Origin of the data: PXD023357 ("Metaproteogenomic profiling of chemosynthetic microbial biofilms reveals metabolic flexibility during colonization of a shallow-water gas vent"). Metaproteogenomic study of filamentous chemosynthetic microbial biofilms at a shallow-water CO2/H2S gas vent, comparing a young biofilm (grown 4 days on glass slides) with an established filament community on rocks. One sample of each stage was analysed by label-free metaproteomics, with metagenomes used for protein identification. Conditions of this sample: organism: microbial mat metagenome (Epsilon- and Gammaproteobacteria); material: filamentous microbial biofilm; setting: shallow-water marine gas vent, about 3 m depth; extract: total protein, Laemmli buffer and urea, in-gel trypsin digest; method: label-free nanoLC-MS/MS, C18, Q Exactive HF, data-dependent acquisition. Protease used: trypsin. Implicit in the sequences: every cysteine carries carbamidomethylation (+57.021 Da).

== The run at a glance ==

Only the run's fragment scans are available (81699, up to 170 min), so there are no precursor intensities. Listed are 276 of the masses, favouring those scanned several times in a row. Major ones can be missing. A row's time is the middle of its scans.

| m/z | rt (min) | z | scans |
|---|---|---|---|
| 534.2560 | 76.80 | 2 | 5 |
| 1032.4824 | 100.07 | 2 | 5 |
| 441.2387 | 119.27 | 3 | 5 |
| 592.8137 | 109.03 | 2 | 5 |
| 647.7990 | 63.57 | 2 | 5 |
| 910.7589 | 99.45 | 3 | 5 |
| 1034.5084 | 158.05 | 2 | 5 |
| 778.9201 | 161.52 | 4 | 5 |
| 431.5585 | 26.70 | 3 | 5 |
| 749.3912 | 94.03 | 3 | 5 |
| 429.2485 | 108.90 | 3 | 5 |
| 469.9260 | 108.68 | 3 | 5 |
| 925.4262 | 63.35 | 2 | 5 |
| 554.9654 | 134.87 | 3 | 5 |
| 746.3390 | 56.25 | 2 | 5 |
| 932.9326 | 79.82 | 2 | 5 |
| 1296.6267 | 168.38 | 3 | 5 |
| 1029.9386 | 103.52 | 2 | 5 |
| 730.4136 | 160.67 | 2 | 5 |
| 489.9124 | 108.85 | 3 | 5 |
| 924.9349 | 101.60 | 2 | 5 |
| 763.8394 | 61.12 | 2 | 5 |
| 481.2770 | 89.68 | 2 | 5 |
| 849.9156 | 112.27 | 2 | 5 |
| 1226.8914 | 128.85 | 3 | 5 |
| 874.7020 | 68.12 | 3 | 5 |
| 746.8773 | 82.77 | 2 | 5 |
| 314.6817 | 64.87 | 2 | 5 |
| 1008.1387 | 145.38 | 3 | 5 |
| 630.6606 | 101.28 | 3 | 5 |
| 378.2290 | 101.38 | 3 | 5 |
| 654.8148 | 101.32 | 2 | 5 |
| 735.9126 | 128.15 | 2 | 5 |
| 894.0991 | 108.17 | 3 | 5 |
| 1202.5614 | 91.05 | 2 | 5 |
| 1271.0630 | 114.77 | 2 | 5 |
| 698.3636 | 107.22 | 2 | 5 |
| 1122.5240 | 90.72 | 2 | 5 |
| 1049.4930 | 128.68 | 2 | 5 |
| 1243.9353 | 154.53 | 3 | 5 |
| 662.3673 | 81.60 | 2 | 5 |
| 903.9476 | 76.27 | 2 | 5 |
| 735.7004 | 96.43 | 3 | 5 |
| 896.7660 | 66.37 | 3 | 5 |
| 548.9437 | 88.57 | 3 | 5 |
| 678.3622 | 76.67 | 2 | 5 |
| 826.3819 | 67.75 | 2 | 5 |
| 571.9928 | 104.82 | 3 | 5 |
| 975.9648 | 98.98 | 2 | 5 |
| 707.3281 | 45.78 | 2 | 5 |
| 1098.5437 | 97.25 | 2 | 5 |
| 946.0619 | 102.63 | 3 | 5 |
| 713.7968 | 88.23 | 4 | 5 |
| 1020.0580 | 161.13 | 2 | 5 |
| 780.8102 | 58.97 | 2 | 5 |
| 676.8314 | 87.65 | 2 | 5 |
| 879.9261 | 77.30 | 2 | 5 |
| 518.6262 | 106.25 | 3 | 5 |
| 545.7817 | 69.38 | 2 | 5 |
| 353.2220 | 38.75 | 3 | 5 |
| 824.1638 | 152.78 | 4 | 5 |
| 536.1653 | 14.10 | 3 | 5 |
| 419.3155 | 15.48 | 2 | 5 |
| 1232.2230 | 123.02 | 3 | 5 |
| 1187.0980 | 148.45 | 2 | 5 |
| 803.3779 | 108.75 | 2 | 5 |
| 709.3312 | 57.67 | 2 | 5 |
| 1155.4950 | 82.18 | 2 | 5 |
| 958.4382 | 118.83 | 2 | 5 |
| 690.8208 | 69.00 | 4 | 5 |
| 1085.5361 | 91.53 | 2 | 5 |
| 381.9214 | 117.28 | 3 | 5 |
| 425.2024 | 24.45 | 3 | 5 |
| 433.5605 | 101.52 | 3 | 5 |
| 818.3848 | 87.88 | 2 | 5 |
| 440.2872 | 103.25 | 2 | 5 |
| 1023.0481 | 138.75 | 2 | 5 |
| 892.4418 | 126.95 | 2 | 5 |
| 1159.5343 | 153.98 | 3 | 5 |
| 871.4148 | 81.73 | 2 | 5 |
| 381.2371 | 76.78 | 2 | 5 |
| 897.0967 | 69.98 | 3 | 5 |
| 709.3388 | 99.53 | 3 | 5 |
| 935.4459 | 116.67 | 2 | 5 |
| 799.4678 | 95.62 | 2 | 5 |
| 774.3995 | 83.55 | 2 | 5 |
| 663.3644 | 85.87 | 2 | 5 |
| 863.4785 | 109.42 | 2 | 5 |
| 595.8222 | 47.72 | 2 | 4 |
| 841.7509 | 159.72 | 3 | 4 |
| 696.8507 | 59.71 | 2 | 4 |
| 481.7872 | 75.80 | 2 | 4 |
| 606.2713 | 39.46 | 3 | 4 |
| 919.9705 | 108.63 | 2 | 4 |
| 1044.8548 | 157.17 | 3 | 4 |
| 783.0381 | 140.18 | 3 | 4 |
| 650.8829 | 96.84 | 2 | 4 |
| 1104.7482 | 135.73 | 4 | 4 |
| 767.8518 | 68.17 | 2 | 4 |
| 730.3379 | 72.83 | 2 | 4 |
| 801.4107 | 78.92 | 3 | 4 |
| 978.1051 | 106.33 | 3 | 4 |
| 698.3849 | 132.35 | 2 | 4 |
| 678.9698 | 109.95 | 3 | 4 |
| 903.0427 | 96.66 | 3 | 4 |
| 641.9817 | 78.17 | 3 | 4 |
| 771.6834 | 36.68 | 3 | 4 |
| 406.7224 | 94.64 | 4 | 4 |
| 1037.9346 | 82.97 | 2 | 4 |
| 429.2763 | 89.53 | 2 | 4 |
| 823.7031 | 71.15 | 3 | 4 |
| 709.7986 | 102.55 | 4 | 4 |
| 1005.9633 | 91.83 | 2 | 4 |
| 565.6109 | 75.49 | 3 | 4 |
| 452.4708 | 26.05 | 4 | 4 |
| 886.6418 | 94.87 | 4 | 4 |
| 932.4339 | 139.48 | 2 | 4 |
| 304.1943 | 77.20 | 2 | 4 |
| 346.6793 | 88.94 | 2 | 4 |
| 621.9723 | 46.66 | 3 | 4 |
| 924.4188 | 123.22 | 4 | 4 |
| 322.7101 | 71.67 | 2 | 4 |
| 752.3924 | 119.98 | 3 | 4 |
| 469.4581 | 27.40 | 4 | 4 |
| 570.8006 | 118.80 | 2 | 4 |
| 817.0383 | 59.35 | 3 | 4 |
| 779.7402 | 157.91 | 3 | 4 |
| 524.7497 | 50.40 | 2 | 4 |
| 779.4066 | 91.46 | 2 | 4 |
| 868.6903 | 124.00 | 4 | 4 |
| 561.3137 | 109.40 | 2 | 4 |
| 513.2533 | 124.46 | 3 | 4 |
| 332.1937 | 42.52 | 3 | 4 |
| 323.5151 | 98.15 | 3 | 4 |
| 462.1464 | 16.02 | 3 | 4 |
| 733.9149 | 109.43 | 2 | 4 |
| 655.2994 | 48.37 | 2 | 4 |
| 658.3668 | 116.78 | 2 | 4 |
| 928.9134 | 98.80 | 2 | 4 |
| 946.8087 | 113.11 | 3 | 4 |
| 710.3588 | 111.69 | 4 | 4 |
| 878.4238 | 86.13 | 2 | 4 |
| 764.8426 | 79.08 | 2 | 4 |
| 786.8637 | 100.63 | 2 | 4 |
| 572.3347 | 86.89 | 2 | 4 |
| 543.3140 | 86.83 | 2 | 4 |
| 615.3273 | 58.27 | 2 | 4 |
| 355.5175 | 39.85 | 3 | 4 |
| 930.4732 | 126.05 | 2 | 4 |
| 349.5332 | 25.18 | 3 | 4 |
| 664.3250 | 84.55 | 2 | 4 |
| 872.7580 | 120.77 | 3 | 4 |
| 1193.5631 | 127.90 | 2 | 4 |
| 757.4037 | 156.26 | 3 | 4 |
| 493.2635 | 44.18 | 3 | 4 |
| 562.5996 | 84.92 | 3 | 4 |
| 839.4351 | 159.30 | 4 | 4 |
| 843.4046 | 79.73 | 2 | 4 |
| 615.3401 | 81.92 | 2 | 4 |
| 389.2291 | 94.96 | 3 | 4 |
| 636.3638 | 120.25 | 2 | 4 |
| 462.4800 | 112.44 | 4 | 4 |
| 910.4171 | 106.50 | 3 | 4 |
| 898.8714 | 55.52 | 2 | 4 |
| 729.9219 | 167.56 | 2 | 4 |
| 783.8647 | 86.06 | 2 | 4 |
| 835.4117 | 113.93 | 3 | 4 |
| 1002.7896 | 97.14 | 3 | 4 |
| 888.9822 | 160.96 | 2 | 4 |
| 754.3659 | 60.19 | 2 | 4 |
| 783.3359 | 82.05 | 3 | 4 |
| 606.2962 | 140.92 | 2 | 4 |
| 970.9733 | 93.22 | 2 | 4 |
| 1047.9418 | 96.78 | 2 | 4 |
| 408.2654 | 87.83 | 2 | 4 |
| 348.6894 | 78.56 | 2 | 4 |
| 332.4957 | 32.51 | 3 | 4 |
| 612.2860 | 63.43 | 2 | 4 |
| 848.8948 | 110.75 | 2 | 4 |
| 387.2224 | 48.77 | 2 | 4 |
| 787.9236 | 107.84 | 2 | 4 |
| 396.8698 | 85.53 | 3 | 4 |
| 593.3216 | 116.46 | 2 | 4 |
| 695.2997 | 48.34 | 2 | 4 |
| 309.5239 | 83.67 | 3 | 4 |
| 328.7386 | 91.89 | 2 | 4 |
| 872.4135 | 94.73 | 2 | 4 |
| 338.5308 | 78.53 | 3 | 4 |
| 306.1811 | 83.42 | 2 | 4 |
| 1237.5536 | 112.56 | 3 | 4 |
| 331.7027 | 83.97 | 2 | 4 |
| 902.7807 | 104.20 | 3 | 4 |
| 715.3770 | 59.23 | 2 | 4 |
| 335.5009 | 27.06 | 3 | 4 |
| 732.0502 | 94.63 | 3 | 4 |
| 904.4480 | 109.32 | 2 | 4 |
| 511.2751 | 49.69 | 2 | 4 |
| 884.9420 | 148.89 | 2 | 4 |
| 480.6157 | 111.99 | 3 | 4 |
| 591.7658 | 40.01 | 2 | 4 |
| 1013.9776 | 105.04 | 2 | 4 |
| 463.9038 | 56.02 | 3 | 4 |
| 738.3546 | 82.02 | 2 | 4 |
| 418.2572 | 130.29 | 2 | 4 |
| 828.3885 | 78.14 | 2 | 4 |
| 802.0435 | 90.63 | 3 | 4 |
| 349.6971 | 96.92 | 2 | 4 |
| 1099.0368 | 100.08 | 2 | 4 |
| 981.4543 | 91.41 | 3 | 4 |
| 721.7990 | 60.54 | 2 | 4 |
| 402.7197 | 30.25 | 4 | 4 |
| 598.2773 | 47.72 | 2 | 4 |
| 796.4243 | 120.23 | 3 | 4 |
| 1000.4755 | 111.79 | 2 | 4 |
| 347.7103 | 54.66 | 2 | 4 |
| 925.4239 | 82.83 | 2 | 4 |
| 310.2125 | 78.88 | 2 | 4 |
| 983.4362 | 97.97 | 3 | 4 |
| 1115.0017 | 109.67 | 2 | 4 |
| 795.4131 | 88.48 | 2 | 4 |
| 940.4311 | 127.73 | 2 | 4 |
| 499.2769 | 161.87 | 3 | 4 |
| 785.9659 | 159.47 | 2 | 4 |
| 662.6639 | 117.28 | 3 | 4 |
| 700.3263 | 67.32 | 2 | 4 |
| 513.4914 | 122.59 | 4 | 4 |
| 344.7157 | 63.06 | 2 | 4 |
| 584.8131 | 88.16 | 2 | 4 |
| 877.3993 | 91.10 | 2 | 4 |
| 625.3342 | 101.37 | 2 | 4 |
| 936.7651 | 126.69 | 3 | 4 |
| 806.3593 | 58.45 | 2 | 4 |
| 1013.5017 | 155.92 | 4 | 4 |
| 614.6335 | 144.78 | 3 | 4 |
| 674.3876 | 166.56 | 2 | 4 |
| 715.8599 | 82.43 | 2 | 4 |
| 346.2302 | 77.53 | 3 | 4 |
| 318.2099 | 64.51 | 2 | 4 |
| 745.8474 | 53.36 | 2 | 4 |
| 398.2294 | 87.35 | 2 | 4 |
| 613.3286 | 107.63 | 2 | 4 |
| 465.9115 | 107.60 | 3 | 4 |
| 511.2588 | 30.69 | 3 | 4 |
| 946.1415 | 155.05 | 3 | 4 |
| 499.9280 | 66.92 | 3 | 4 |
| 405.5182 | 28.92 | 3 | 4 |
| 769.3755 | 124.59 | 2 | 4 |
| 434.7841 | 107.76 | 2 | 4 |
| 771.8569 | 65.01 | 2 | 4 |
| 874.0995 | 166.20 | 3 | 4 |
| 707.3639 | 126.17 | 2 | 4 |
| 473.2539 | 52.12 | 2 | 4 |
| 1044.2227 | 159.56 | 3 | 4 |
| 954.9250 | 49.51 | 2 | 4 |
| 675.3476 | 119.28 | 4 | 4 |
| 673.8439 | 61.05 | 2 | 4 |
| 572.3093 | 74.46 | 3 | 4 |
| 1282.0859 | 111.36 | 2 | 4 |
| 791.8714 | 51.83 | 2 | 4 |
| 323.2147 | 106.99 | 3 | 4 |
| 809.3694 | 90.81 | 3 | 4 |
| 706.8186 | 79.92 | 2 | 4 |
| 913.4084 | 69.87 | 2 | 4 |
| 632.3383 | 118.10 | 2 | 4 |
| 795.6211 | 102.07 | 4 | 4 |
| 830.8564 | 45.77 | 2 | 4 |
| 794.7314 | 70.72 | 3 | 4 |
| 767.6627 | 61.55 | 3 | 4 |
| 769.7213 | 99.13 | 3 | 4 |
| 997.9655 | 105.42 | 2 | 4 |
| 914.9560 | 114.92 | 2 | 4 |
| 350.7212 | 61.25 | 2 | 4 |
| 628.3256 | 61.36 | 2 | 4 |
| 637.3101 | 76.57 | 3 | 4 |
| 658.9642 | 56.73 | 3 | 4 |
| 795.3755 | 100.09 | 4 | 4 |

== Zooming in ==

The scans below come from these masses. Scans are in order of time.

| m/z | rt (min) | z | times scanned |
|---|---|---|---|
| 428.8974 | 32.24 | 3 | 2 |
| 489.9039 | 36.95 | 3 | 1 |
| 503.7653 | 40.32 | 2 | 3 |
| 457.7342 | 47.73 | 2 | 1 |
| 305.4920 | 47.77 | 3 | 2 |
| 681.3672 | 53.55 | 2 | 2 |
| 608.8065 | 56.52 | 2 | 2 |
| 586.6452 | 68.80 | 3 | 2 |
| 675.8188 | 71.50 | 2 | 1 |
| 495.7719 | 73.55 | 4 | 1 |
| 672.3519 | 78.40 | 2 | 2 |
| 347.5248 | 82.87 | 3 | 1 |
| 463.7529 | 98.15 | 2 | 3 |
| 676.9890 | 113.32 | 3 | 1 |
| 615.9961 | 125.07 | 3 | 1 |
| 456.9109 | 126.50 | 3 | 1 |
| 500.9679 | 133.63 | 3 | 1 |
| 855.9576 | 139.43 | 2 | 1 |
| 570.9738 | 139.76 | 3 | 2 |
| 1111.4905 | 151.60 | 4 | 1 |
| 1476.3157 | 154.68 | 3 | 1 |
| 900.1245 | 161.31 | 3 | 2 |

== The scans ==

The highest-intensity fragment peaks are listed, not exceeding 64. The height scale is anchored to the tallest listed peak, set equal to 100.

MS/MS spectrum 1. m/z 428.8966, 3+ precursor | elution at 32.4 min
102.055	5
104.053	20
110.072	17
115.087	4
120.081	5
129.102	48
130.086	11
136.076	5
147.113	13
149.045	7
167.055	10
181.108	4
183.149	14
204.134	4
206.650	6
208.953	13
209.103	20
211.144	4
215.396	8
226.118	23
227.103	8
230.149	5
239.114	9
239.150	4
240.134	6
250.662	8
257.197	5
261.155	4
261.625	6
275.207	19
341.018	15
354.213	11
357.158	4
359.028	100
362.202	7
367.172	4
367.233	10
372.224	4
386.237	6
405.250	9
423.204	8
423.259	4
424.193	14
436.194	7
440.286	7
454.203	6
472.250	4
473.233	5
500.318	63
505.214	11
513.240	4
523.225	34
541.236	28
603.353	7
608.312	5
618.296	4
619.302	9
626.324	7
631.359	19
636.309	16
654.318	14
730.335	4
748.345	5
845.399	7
Marked peaks:
104.053 → imm(M)
110.072 → imm(H)
129.102 → y1-H2O
130.086 → y1-NH3
147.113 → y1
181.108 → a2
209.103 → b2
250.662 → y4^2
257.197 → y2-H2O
275.207 → y2
354.213 → internal PQK
357.158 → internal MPQ
367.172 → b4
386.237 → y3-NH3
436.194 → b5-H2O
454.203 → b5
500.318 → y4
513.240 → a6
523.225 → b6-H2O
541.236 → b6
626.324 → a7
631.359 → y5
636.309 → b7-H2O
654.318 → b7
Rank 1: HATGSSIMPQKK
Reliability: 99%
Next best: none in contention

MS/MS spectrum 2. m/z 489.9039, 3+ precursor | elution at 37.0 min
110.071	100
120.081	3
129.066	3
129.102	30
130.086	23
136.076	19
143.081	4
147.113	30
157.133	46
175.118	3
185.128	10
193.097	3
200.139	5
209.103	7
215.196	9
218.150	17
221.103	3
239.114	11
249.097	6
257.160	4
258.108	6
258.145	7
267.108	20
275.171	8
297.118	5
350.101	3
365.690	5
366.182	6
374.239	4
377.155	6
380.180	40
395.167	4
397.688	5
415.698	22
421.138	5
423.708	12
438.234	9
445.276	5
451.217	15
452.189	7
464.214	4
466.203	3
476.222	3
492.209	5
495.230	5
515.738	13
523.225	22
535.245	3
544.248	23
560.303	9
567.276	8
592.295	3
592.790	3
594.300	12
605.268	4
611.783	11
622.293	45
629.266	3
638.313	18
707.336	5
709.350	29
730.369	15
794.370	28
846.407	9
Marked peaks:
110.071 → imm(H)
129.066 → internal GA
129.102 → y1-H2O
130.086 → y1-NH3
136.076 → imm(Y)
143.081 → internal AA
147.113 → y1
200.139 → y2-H2O
209.103 → internal HA
218.150 → y2
239.114 → a2
249.097 → b2-H2O
258.108 → internal EQ
267.108 → b2
377.155 → b3-H2O
380.180 → b7^2
395.167 → b3
415.698 → b8^2
423.708 → y8^2
438.234 → y4
451.217 → b9^2
452.189 → b4
495.230 → a5
515.738 → b10^2
523.225 → b5
535.245 → b11-H2O^2
544.248 → b11^2
567.276 → y5
592.295 → y12-H2O^2
592.790 → y12-NH3^2
594.300 → a6
605.268 → b6-NH3
622.293 → b6
638.313 → y6
709.350 → y7
846.407 → y8
Rank 1: HEQGAVHAAEGYAK
Reliability: 99%
Next best: none in contention

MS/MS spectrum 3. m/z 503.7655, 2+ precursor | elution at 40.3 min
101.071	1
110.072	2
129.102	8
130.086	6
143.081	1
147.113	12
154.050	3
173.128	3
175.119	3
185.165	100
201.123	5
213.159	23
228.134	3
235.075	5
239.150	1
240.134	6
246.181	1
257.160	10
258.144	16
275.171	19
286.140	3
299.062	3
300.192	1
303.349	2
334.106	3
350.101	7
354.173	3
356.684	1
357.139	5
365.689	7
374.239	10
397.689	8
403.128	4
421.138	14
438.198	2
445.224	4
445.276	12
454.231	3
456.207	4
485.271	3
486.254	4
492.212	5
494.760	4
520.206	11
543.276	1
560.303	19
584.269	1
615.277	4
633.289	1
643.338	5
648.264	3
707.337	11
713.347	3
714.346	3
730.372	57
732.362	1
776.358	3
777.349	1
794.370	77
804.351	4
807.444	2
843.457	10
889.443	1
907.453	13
Marked peaks:
101.071 → imm(Q)
129.102 → y1-H2O
130.086 → y1-NH3
147.113 → y1
173.128 → internal LS-CO
185.165 → a2
201.123 → internal LS
213.159 → b2
228.134 → internal VQ
235.075 → internal SM[Oxidation]
257.160 → y2-H2O
258.144 → y2-NH3
275.171 → y2
286.140 → internal DAV
300.192 → b3
334.106 → internal M[Oxidation]DA
350.101 → internal SM[Oxidation]D
354.173 → y6^2
365.689 → y7-CH4SO^2
374.239 → y3
397.689 → y7^2
421.138 → internal SM[Oxidation]DA
445.224 → y8-H2O^2
445.276 → y4
454.231 → y8^2
494.760 → precursor-H2O^2
543.276 → y5-NH3
560.303 → y5
615.277 → b6-H2O
633.289 → b6
643.338 → y6-CH4SO
707.337 → y6
714.346 → b7-H2O
730.372 → y7-CH4SO
732.362 → b7
776.358 → y7-H2O
777.349 → y7-NH3
794.370 → y7
843.457 → y8-CH4SO
889.443 → y8-H2O
907.453 → y8
Rank 1: VLSM[Oxidation]DAVQK
Reliability: 99%
Next best: none in contention

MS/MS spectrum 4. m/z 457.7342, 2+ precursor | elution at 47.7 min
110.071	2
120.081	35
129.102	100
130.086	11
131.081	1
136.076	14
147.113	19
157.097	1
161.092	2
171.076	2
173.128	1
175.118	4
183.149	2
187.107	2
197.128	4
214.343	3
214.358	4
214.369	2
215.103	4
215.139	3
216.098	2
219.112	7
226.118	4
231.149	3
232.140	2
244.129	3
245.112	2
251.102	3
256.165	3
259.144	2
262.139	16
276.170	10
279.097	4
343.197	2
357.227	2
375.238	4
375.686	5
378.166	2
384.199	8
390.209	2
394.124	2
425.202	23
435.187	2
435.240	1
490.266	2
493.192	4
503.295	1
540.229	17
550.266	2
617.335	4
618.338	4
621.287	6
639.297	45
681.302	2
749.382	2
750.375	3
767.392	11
Marked peaks:
120.081 → imm(F)
129.102 → y1-H2O
130.086 → y1-NH3
136.076 → imm(Y)
147.113 → y1
187.107 → internal DV-CO
215.103 → internal DV
244.129 → y2-H2O
245.112 → y2-NH3
251.102 → internal YD-CO
259.144 → b2-NH3
262.139 → y2
276.170 → b2
279.097 → internal YD
343.197 → internal KDV
375.686 → y6-NH3^2
378.166 → internal DVY
384.199 → y6^2
425.202 → y3
490.266 → b4
493.192 → internal DVYD
621.287 → y5-H2O
639.297 → y5
749.382 → y6-H2O
767.392 → y6
Rank 1: FKDVYDK
Reliability: 65%
Next best: KFDVYDK (5%); anything else (30%)
The order of two neighbouring residues is in doubt.

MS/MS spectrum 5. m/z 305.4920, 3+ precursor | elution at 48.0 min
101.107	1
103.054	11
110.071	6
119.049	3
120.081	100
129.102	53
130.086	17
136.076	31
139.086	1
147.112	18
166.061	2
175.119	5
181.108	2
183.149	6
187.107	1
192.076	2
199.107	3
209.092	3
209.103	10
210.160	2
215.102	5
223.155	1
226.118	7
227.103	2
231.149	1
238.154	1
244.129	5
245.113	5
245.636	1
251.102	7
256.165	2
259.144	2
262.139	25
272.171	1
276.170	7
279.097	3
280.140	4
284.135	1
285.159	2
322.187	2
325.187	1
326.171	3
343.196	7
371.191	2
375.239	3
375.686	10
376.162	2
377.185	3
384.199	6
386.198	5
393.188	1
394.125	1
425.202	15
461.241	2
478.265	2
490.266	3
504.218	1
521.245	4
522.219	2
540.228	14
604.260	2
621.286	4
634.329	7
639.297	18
Marked peaks:
101.107 → a1
120.081 → imm(F)
129.102 → y1-H2O
130.086 → y1-NH3
136.076 → imm(Y)
147.112 → y1
187.107 → internal DV-CO
215.102 → internal DV
244.129 → y2-H2O
245.113 → y2-NH3
245.636 → b4^2
251.102 → internal YD-CO
259.144 → b2-NH3
262.139 → y2
276.170 → b2
279.097 → internal YD
425.202 → y3
490.266 → b4
621.286 → y5-H2O
639.297 → y5
Rank 1: KFDVYDK
Reliability: 60%
Next best: KFVDYDK (30%)
The order of two neighbouring residues is in doubt.

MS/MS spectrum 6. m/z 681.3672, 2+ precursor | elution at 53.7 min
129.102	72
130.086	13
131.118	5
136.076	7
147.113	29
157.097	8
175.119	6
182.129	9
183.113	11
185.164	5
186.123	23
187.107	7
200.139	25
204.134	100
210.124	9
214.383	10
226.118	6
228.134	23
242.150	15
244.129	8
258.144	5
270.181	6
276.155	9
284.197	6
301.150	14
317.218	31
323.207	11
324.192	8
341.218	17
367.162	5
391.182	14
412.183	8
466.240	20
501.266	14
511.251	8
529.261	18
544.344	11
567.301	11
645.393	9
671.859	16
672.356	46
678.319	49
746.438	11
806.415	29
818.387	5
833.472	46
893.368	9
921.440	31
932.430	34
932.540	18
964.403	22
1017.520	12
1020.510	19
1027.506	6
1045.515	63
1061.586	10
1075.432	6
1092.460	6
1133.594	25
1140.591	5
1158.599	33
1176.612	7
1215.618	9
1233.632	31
Marked peaks:
136.076 → imm(Y)
175.119 → y1
200.139 → a2
210.124 → b2-H2O
228.134 → b2
323.207 → b3-H2O
324.192 → b3-NH3
341.218 → b3
466.240 → y4
567.301 → y10^2
671.859 → precursor-H2O^2
672.356 → precursor-NH3^2
678.319 → y6
806.415 → y7
921.440 → y8
1020.510 → y9
1133.594 → y10
Rank 1: QVLVDKPDYAGR isolated at M+1
Reliability: 99%
Next best: none in contention

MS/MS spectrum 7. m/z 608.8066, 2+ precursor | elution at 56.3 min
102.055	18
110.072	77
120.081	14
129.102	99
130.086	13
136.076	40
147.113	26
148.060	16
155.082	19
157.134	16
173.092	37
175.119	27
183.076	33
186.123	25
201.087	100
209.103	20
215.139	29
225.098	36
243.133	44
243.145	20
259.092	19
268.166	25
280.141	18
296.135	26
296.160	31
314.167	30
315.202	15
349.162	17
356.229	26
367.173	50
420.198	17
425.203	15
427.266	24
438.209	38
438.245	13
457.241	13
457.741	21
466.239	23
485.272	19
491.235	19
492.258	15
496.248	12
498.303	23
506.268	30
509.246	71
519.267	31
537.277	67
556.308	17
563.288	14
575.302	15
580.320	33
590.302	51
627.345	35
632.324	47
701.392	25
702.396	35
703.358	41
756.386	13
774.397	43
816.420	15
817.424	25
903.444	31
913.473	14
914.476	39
Marked peaks:
102.055 → a1
148.060 → y1
173.092 → a2
183.076 → b2-H2O
201.087 → b2
243.145 → internal GGK
259.092 → y2-H2O
296.160 → b3-H2O
314.167 → b3
356.229 → internal GGKI
425.203 → b4-H2O
575.302 → y5
632.324 → y6
703.358 → y7
756.386 → y8-H2O
774.397 → y8
903.444 → y9
Rank 1: EAIEAAGGKIEE
Reliability: 99%
Next best: none in contention

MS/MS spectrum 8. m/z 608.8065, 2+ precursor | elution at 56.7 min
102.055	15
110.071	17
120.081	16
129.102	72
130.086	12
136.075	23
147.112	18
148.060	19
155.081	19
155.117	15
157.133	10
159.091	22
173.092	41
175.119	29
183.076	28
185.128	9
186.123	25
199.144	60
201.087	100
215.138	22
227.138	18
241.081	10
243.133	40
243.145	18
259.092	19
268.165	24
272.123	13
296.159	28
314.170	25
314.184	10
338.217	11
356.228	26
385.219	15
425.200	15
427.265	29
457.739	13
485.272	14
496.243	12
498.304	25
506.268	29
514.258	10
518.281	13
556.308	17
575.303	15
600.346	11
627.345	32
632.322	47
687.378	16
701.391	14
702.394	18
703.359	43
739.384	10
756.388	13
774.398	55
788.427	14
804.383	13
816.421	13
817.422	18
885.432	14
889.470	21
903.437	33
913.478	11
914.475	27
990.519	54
The same precursor as scan 7 and at about the same time. Recurring here: scan 7's b2, b3, y1, y5, y6, y7, y8 and y9.
Marked peaks:
102.055 → a1
148.060 → y1
173.092 → a2
183.076 → b2-H2O
201.087 → b2
243.145 → internal GGK
259.092 → y2-H2O
272.123 → internal EAA
296.159 → b3-H2O
314.170 → b3
314.184 → internal AGGK
356.228 → internal GGKI
425.200 → b4-H2O
496.243 → b5-H2O
518.281 → y4
575.303 → y5
632.322 → y6
703.359 → y7
756.388 → y8-H2O
774.398 → y8
885.432 → y9-H2O
903.437 → y9
Rank 1: EAIEAAGGKIEE
Reliability: 99%
Next best: none in contention

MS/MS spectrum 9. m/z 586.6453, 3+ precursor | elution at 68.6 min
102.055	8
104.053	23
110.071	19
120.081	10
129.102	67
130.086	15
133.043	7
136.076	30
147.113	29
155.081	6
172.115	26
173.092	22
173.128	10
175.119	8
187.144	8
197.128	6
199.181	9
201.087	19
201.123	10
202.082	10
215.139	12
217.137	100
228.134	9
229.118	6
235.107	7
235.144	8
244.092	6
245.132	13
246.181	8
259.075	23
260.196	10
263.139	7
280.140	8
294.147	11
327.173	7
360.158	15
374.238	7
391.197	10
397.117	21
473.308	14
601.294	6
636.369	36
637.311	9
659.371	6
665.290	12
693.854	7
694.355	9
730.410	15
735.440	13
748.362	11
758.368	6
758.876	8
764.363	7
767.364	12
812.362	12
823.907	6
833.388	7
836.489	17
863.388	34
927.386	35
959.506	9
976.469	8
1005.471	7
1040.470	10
Marked peaks:
102.055 → imm(E)
110.071 → imm(H)
129.102 → y1-H2O
130.086 → y1-NH3
136.076 → imm(Y)
147.113 → y1
260.196 → y2
637.311 → y12^2
659.371 → y6
693.854 → y13^2
694.355 → y13^2 M+1
730.410 → y7
758.368 → y14^2
758.876 → y14^2 M+1
Rank 1: LKELGYDAHAVNEGLK isolated at M+1
Reliability: 90%
Next best: none in contention

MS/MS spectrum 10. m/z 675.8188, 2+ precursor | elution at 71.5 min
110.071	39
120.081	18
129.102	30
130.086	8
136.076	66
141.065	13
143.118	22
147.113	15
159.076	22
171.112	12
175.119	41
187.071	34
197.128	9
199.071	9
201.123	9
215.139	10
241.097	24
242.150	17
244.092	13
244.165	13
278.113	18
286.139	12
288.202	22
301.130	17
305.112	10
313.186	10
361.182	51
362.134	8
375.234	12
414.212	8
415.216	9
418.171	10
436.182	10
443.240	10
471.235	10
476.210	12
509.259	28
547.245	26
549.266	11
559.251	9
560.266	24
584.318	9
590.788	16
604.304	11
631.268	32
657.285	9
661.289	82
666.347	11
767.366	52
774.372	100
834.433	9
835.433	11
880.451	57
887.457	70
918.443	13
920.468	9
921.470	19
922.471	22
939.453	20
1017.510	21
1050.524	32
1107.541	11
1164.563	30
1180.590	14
Marked peaks:
136.076 → imm(Y)
159.076 → a2
175.119 → y1
187.071 → b2
244.092 → b3
278.113 → internal GGY
361.182 → y3
547.245 → y5
559.251 → b6-H2O
661.289 → y6
774.372 → y7
887.457 → y8
1050.524 → y9
1107.541 → y10
1164.563 → y11
Rank 1: GEGGYLINGEGER
Reliability: 99%
Next best: none in contention

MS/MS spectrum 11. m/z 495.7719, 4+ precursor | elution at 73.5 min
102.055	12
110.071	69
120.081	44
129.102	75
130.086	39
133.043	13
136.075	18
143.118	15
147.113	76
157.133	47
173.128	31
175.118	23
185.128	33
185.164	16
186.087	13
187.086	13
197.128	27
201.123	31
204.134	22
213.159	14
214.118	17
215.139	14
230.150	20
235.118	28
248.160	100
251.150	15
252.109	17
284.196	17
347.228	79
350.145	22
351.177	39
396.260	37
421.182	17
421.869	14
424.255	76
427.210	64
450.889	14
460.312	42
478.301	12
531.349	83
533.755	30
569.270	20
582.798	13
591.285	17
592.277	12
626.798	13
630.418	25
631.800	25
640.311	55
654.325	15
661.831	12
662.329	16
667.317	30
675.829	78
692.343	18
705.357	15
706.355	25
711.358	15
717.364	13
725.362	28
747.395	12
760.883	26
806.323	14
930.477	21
Marked peaks:
102.055 → imm(E)
110.071 → imm(H)
129.102 → y1-H2O
130.086 → y1-NH3
147.113 → y1
157.133 → internal AI-CO
173.128 → internal SL-CO
185.128 → internal AI
185.164 → internal IV-CO
201.123 → internal SL
213.159 → internal IV
214.118 → b2
230.150 → y2-H2O
235.118 → internal HP
248.160 → y2
251.150 → internal HL
252.109 → internal NH
284.196 → internal VAI
347.228 → y3
350.145 → internal PHD
351.177 → b3
421.182 → internal PHDA
427.210 → b11^3
450.889 → b12^3
460.312 → y4
531.349 → y5
582.798 → b10^2
591.285 → internal PHDAVA
630.418 → y6
631.800 → b11-NH3^2
640.311 → b11^2
662.329 → b6-H2O
667.317 → b12-NH3^2
675.829 → b12^2
725.362 → b13^2
760.883 → b14^2
930.477 → b8
Rank 1: VNHLESLHPHDAVAIVTK
Reliability: 99%
Next best: none in contention

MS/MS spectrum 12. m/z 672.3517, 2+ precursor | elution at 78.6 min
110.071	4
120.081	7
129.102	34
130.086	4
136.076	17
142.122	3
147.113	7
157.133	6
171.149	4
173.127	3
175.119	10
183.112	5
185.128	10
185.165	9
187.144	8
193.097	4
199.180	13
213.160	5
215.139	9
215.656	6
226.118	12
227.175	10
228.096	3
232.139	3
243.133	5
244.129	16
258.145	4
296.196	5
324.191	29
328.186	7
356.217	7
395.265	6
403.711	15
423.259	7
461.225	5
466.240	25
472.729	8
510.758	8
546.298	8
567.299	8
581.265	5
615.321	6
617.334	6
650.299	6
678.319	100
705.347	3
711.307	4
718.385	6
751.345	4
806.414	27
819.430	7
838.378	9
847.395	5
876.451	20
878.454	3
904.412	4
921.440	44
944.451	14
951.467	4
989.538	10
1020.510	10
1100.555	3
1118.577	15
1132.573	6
Marked peaks:
136.076 → imm(Y)
175.119 → y1
183.112 → a2
185.165 → internal VL-CO
193.097 → b2-H2O
213.160 → internal VL
232.139 → y2
244.129 → internal DK
296.196 → a3
324.191 → b3
328.186 → internal LVD
395.265 → a4
403.711 → y7^2
423.259 → b4
461.225 → y8^2
466.240 → y4
510.758 → y9^2
567.299 → y10^2
581.265 → y5
678.319 → y6
806.414 → y7
878.454 → b8
904.412 → y8-NH3
921.440 → y8
1020.510 → y9
Rank 1: [Gln->pyro-Glu]-QVLVDKPDYAGR
Reliability: 99%
Next best: none in contention

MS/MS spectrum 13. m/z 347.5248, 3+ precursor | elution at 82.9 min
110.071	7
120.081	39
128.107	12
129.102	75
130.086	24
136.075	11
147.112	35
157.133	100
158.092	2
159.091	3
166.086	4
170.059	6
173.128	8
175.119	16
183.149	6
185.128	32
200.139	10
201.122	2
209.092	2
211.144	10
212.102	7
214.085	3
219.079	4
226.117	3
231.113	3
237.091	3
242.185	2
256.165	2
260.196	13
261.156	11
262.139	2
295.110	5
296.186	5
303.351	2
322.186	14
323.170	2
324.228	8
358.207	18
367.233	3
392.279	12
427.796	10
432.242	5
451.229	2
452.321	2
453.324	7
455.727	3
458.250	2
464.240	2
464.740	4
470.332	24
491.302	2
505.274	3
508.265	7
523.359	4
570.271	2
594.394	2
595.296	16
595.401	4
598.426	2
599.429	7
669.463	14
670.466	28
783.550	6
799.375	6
Marked peaks:
120.081 → imm(F)
129.102 → y1-H2O
130.086 → y1-NH3
147.112 → y1
242.185 → b2
261.156 → y2
358.207 → y3
432.242 → y7-CH4SO^2
455.727 → y7-NH3^2
464.240 → y7^2
505.274 → y4
570.271 → internal KFM[Oxidation]F
799.375 → y6
Rank 1: IKFM[Oxidation]FPNK
Reliability: 90%
Next best: none in contention

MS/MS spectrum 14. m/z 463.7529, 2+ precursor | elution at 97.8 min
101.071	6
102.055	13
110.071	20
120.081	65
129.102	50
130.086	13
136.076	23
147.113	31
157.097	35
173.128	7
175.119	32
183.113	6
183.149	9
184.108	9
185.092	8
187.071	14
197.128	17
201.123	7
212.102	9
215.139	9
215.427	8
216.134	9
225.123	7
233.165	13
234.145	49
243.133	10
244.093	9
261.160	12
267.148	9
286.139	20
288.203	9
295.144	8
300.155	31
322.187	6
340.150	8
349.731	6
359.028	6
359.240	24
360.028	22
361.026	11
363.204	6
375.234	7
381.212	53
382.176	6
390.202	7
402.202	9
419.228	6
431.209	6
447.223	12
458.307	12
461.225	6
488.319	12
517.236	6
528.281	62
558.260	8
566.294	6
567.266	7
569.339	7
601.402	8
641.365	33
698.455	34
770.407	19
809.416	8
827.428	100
Marked peaks:
102.055 → imm(E)
120.081 → imm(F)
129.102 → a2
130.086 → y1-NH3
147.113 → y1
157.097 → b2
187.071 → internal GE
215.139 → internal EI-CO
216.134 → y2-H2O
225.123 → internal EI-H2O
233.165 → internal IF-CO
234.145 → y2
243.133 → internal EI
261.160 → internal IF
267.148 → internal FF-CO
286.139 → b3
295.144 → internal FF
300.155 → internal GEI
363.204 → y3-H2O
381.212 → y3
382.176 → internal FFS
390.202 → internal EIF
447.223 → internal GEIF
528.281 → y4
641.365 → y5
770.407 → y6
809.416 → y7-H2O
827.428 → y7
Rank 1: VGEIFFSK
Reliability: 50%
Next best: VGELFFSK (50%)
The sequence fits with Ile and with Leu.

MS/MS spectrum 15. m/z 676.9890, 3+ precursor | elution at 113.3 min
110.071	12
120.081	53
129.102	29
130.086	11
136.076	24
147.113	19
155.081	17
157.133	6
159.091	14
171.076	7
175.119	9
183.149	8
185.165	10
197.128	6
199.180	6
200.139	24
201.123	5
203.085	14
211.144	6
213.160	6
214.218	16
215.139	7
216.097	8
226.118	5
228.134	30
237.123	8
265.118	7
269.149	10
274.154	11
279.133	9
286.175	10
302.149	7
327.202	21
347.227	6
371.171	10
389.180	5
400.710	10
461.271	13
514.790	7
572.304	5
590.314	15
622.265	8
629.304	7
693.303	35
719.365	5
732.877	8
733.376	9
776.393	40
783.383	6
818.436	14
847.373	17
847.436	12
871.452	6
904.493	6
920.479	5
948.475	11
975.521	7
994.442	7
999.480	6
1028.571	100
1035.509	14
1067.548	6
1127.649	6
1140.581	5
Marked peaks:
120.081 → imm(F)
129.102 → y1-H2O
130.086 → y1-NH3
147.113 → y1
159.091 → imm(W)
203.085 → b3-H2O^2
226.118 → internal APG
302.149 → internal PGF
347.227 → y3
389.180 → internal PGFS
461.271 → y4
572.304 → y5-H2O
590.314 → y5
622.265 → b5
629.304 → b6-CH4SO
693.303 → b6
776.393 → y6
783.383 → b8-CH4SO
847.373 → b8
847.436 → y7
948.475 → y8
994.442 → b9
1035.509 → y9
Rank 1: KM[Oxidation]M[Oxidation]AQAPGFSTAWENSLK
Reliability: 99%
Next best: none in contention

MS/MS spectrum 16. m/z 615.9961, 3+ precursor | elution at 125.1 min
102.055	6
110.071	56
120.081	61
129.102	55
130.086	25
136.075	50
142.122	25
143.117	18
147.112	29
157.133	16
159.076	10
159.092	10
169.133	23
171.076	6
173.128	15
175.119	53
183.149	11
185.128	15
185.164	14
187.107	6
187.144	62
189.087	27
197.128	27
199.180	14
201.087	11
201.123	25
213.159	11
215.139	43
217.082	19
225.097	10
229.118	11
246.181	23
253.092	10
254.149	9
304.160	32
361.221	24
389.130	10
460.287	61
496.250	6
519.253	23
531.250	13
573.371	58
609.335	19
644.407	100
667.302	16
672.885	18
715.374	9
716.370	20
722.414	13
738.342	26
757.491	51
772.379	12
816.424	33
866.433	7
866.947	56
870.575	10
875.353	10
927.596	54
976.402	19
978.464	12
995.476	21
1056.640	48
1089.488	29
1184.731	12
Marked peaks:
102.055 → imm(E)
157.133 → internal IA-CO
159.076 → internal TG
175.119 → y1
185.128 → internal IA
185.164 → internal IV-CO
187.107 → internal VS
187.144 → a2
197.128 → b2-H2O
213.159 → internal IV
215.139 → b2
254.149 → b3-H2O
361.221 → y3
389.130 → internal TGDD
460.287 → y4
573.371 → y5
644.407 → y6
672.885 → y12^2
757.491 → y7
816.424 → y15^2
866.947 → y16^2
870.575 → y8
927.596 → y9
976.402 → b9
1056.640 → y10
1089.488 → b10
1184.731 → y11
Rank 1: ITGDDCKEGLIAIVSVR
Reliability: 99%
Next best: none in contention

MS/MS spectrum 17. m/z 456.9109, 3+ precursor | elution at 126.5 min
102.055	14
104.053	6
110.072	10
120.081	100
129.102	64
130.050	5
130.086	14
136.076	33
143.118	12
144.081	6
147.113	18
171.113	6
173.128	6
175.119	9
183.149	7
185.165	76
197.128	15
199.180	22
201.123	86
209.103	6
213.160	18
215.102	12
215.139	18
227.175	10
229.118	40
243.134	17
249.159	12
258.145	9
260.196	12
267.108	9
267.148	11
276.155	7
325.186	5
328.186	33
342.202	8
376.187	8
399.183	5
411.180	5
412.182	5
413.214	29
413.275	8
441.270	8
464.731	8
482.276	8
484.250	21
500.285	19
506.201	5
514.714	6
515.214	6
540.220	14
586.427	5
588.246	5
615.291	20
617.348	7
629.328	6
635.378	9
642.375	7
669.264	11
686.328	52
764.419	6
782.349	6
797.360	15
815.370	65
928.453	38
Marked peaks:
102.055 → imm(E)
104.053 → imm(M)
110.072 → imm(H)
129.102 → y1-H2O
130.086 → y1-NH3
147.113 → y1
185.165 → a2
213.160 → b2
258.145 → y2-H2O
276.155 → y2
328.186 → b3
342.202 → internal DII
399.183 → y7-H2O^2
411.180 → internal AMAH
413.214 → y3
413.275 → a4
441.270 → b4
464.731 → y8^2
484.250 → y4
615.291 → y5
686.328 → y6
797.360 → y7-H2O
815.370 → y7
928.453 → y8
Rank 1: IVDIIEAMAHEK
Reliability: 99%
Next best: none in contention

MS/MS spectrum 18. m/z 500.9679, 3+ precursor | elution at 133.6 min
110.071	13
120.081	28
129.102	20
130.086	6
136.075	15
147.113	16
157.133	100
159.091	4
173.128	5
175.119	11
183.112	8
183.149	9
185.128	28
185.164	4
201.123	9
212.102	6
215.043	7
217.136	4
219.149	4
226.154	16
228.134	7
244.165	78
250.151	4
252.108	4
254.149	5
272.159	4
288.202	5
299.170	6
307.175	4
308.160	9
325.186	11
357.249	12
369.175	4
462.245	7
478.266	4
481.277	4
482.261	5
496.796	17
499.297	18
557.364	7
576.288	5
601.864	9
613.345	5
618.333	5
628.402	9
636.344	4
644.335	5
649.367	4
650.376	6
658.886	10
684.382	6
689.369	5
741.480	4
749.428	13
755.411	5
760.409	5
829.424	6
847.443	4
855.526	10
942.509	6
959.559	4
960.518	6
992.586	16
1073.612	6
Marked peaks:
110.071 → imm(H)
129.102 → y1-H2O
130.086 → y1-NH3
147.113 → y1
157.133 → a2
173.128 → internal SI-CO
183.112 → internal SI-H2O
185.128 → b2
201.123 → internal SI
212.102 → internal NP
226.154 → y2-H2O
228.134 → internal IN
244.165 → y2
252.108 → internal HN
254.149 → internal IAS-H2O
272.159 → internal IAS
299.170 → b3
325.186 → internal INP
357.249 → y3
462.245 → internal NPIH
496.796 → y9^2
557.364 → y5
601.864 → y11^2
628.402 → y6
650.376 → y12-NH3^2
658.886 → y12^2
741.480 → y7
760.409 → b7
855.526 → y8
992.586 → y9
Rank 1: AINPIHNIASILPK
Reliability: 99%
Next best: none in contention

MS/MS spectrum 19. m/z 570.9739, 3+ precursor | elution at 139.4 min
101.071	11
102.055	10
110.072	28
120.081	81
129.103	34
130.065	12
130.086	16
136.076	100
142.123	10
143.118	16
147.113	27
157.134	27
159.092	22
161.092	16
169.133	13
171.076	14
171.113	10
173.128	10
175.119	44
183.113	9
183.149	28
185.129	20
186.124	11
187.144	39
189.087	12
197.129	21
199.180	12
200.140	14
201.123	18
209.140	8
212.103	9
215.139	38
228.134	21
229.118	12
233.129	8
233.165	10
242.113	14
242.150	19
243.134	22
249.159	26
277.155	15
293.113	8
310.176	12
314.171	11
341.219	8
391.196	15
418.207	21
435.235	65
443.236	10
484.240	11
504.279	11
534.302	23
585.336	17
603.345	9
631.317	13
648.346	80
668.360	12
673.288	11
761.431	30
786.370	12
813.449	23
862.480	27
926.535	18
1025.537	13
Marked peaks:
102.055 → imm(E)
136.076 → imm(Y)
161.092 → a2
171.076 → b2-H2O
175.119 → y1
189.087 → b2
242.113 → b3-H2O
314.171 → internal ALE
418.207 → y3-NH3
435.235 → y3
484.240 → b5-H2O
534.302 → y4
631.317 → y5-NH3
648.346 → y5
668.360 → b7-H2O
761.431 → y6
862.480 → y7
1025.537 → y8
Rank 1: TSALELAYTLNVPYR
Reliability: 99%
Next best: none in contention

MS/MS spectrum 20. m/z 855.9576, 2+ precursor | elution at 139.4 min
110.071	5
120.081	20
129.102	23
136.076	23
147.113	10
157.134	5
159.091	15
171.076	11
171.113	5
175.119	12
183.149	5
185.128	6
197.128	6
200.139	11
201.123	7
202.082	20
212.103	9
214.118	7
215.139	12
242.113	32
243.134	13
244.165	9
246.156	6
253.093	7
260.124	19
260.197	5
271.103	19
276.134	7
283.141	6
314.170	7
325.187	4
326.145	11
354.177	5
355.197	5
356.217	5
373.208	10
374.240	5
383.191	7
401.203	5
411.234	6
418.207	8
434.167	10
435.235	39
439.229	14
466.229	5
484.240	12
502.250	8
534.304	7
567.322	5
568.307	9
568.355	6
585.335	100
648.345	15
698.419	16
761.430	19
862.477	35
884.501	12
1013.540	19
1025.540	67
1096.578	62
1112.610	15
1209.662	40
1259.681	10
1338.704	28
The same neutral mass as scan 19, at another charge and at about the same time. Shared peaks include that scan's y1, y3, y4, y5, y6, y7 and y8.
Marked peaks:
136.076 → imm(Y)
157.134 → internal AL-CO
171.076 → b2-H2O
175.119 → y1
185.128 → internal AL
197.128 → internal VP
214.118 → internal NV
215.139 → internal TL
242.113 → b3-H2O
243.134 → internal LE
260.124 → b3
314.170 → internal ALE
355.197 → b4-H2O
356.217 → internal LEL
373.208 → b4
401.203 → internal SALE
418.207 → y3-NH3
435.235 → y3
484.240 → b5-H2O
502.250 → b5
534.304 → y4
648.345 → y5
761.430 → y6
862.477 → y7
1025.540 → y8
1096.578 → y9
1209.662 → y10
1338.704 → y11
Rank 1: TSALELAYTLNVPYR
Reliability: 99%
Next best: none in contention
Probably co-isolated: NSSYFVEWIPNNIK, 2+, precursor 855.93. Ions: y1 147.113, b2 202.082, y2 260.197, y3 374.240, y5 585.335, y6 698.419, y7 884.501, y8 1013.540, y9 1112.610, y10 1259.681

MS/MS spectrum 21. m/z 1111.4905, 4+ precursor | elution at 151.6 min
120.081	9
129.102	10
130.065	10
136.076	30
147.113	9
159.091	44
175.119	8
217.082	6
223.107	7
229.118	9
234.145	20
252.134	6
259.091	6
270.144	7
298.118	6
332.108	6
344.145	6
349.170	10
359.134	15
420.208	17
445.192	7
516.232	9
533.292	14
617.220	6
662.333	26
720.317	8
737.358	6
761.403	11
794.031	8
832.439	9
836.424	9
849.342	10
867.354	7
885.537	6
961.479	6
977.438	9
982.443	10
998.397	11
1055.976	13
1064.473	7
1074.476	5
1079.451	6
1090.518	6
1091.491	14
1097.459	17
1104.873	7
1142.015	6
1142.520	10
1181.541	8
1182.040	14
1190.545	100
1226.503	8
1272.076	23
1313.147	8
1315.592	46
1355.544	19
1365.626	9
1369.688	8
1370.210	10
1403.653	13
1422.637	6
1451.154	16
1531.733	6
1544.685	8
Marked peaks:
120.081 → imm(F)
129.102 → y1-H2O
136.076 → imm(Y)
147.113 → y1
159.091 → imm(W)
217.082 → internal DT
229.118 → b2
234.145 → y2
252.134 → internal PTA-H2O
259.091 → internal EE
270.144 → internal PTA
332.108 → internal DDT
344.145 → b3
349.170 → y3
359.134 → internal WGD
420.208 → y4
445.192 → b4
516.232 → b5
533.292 → y5
662.333 → y6
720.317 → b7
761.403 → y7
794.031 → y22^3
832.439 → y8
849.342 → b8-H2O
867.354 → b8
961.479 → y9
982.443 → y18^2
998.397 → b9
1055.976 → y19^2
1079.451 → b10-H2O
1090.518 → y10
1091.491 → y20^2
1097.459 → b10
1142.015 → y21^2
1142.520 → y21^2 M+1
1181.541 → y22-H2O^2
1182.040 → y22-NH3^2
1190.545 → y22^2
1226.503 → b11
1272.076 → y23^2
1315.592 → y24^2
1355.544 → b12
1403.653 → y13
1422.637 → y26^2
1451.154 → y27^2
1531.733 → y14
Rank 1: LDDTAGFM[Oxidation]MVEEWGDVSYPTAFGMEDKSPEEEAVELADSK isolated at M+1
Reliability: 90%
Next best: none in contention

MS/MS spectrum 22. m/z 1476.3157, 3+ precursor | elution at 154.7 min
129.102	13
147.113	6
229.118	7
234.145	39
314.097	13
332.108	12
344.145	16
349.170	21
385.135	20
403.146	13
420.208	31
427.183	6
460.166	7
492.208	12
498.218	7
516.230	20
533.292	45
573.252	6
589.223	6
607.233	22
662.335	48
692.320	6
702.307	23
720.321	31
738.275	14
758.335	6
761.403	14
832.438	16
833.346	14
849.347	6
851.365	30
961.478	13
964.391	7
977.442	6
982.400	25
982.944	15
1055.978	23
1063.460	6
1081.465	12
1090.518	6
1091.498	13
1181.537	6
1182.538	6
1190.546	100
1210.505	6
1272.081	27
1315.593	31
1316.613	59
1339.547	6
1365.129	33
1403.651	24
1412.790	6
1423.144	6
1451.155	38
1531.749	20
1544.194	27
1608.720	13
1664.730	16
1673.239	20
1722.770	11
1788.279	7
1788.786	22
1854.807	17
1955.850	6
Marked peaks:
129.102 → y1-H2O
147.113 → y1
229.118 → b2
234.145 → y2
314.097 → internal DDT-H2O
332.108 → internal DDT
344.145 → b3
349.170 → y3
403.146 → internal DDTA
420.208 → y4
427.183 → b4-H2O
498.218 → b5-H2O
516.230 → b5
533.292 → y5
573.252 → b6
662.335 → y6
692.320 → a7
702.307 → b7-H2O
720.321 → b7
761.403 → y7
832.438 → y8
833.346 → b8-H2O
851.365 → b8
961.478 → y9
964.391 → b9-H2O
982.400 → b9
1055.978 → y19^2
1063.460 → b10-H2O
1081.465 → b10
1090.518 → y10
1091.498 → y20^2
1181.537 → y22-H2O^2
1190.546 → y22^2
1210.505 → b11
1272.081 → y23^2
1315.593 → y24^2
1316.613 → y12
1339.547 → b12
1365.129 → y25^2
1403.651 → y13
1451.155 → y27^2
1531.749 → y14
1544.194 → y28^2
1608.720 → y29^2
1664.730 → y30-NH3^2
1673.239 → y30^2
1722.770 → y31^2
1788.279 → y32^2
1788.786 → y32^2 M+1
1955.850 → y35^2
Rank 1: LDDTAGFMMVEEWGDVSYPTAFGMEDKSPEEEAVELADSK isolated at M+1
Reliability: 90%
Next best: none in contention

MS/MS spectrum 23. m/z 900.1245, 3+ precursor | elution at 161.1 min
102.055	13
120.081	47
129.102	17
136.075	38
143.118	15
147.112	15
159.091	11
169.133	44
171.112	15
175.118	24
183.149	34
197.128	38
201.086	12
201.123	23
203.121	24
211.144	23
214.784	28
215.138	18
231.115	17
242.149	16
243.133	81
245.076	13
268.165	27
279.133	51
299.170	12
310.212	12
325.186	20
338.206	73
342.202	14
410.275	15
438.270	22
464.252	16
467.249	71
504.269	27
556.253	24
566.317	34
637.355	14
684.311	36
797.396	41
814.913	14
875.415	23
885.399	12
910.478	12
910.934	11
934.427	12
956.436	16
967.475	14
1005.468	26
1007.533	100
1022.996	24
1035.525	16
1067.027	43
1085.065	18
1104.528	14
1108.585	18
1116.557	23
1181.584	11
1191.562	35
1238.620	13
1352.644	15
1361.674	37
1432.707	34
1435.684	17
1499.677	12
Marked peaks: no ion series assigned
Rank 1: none found

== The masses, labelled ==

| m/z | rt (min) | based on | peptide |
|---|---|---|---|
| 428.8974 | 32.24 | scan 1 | HATGSSIMPQKK |
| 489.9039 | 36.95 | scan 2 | HEQGAVHAAEGYAK |
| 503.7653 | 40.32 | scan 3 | VLSM[Oxidation]DAVQK |
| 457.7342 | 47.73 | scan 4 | FKDVYDK (uncertain) |
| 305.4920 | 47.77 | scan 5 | KFDVYDK (uncertain) |
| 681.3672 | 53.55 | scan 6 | QVLVDKPDYAGR isolated at M+1 |
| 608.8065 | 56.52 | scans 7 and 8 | EAIEAAGGKIEE |
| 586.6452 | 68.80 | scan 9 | LKELGYDAHAVNEGLK isolated at M+1 |
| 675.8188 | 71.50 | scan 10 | GEGGYLINGEGER |
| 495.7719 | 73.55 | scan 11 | VNHLESLHPHDAVAIVTK |
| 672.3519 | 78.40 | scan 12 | [Gln->pyro-Glu]-QVLVDKPDYAGR |
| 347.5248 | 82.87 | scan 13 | IKFM[Oxidation]FPNK |
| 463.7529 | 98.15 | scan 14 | VGEIFFSK (I or L uncertain) |
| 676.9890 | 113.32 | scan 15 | KM[Oxidation]M[Oxidation]AQAPGFSTAWENSLK |
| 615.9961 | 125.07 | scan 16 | ITGDDCKEGLIAIVSVR |
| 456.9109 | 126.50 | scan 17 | IVDIIEAMAHEK |
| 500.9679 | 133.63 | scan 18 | AINPIHNIASILPK |
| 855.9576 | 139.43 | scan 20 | TSALELAYTLNVPYR |
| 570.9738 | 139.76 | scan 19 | TSALELAYTLNVPYR |
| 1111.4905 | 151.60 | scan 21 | LDDTAGFM[Oxidation]MVEEWGDVSYPTAFGMEDKSPEEEAVELADSK isolated at M+1 |
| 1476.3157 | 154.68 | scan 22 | LDDTAGFMMVEEWGDVSYPTAFGMEDKSPEEEAVELADSK isolated at M+1 |
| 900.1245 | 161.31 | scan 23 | unlabelled |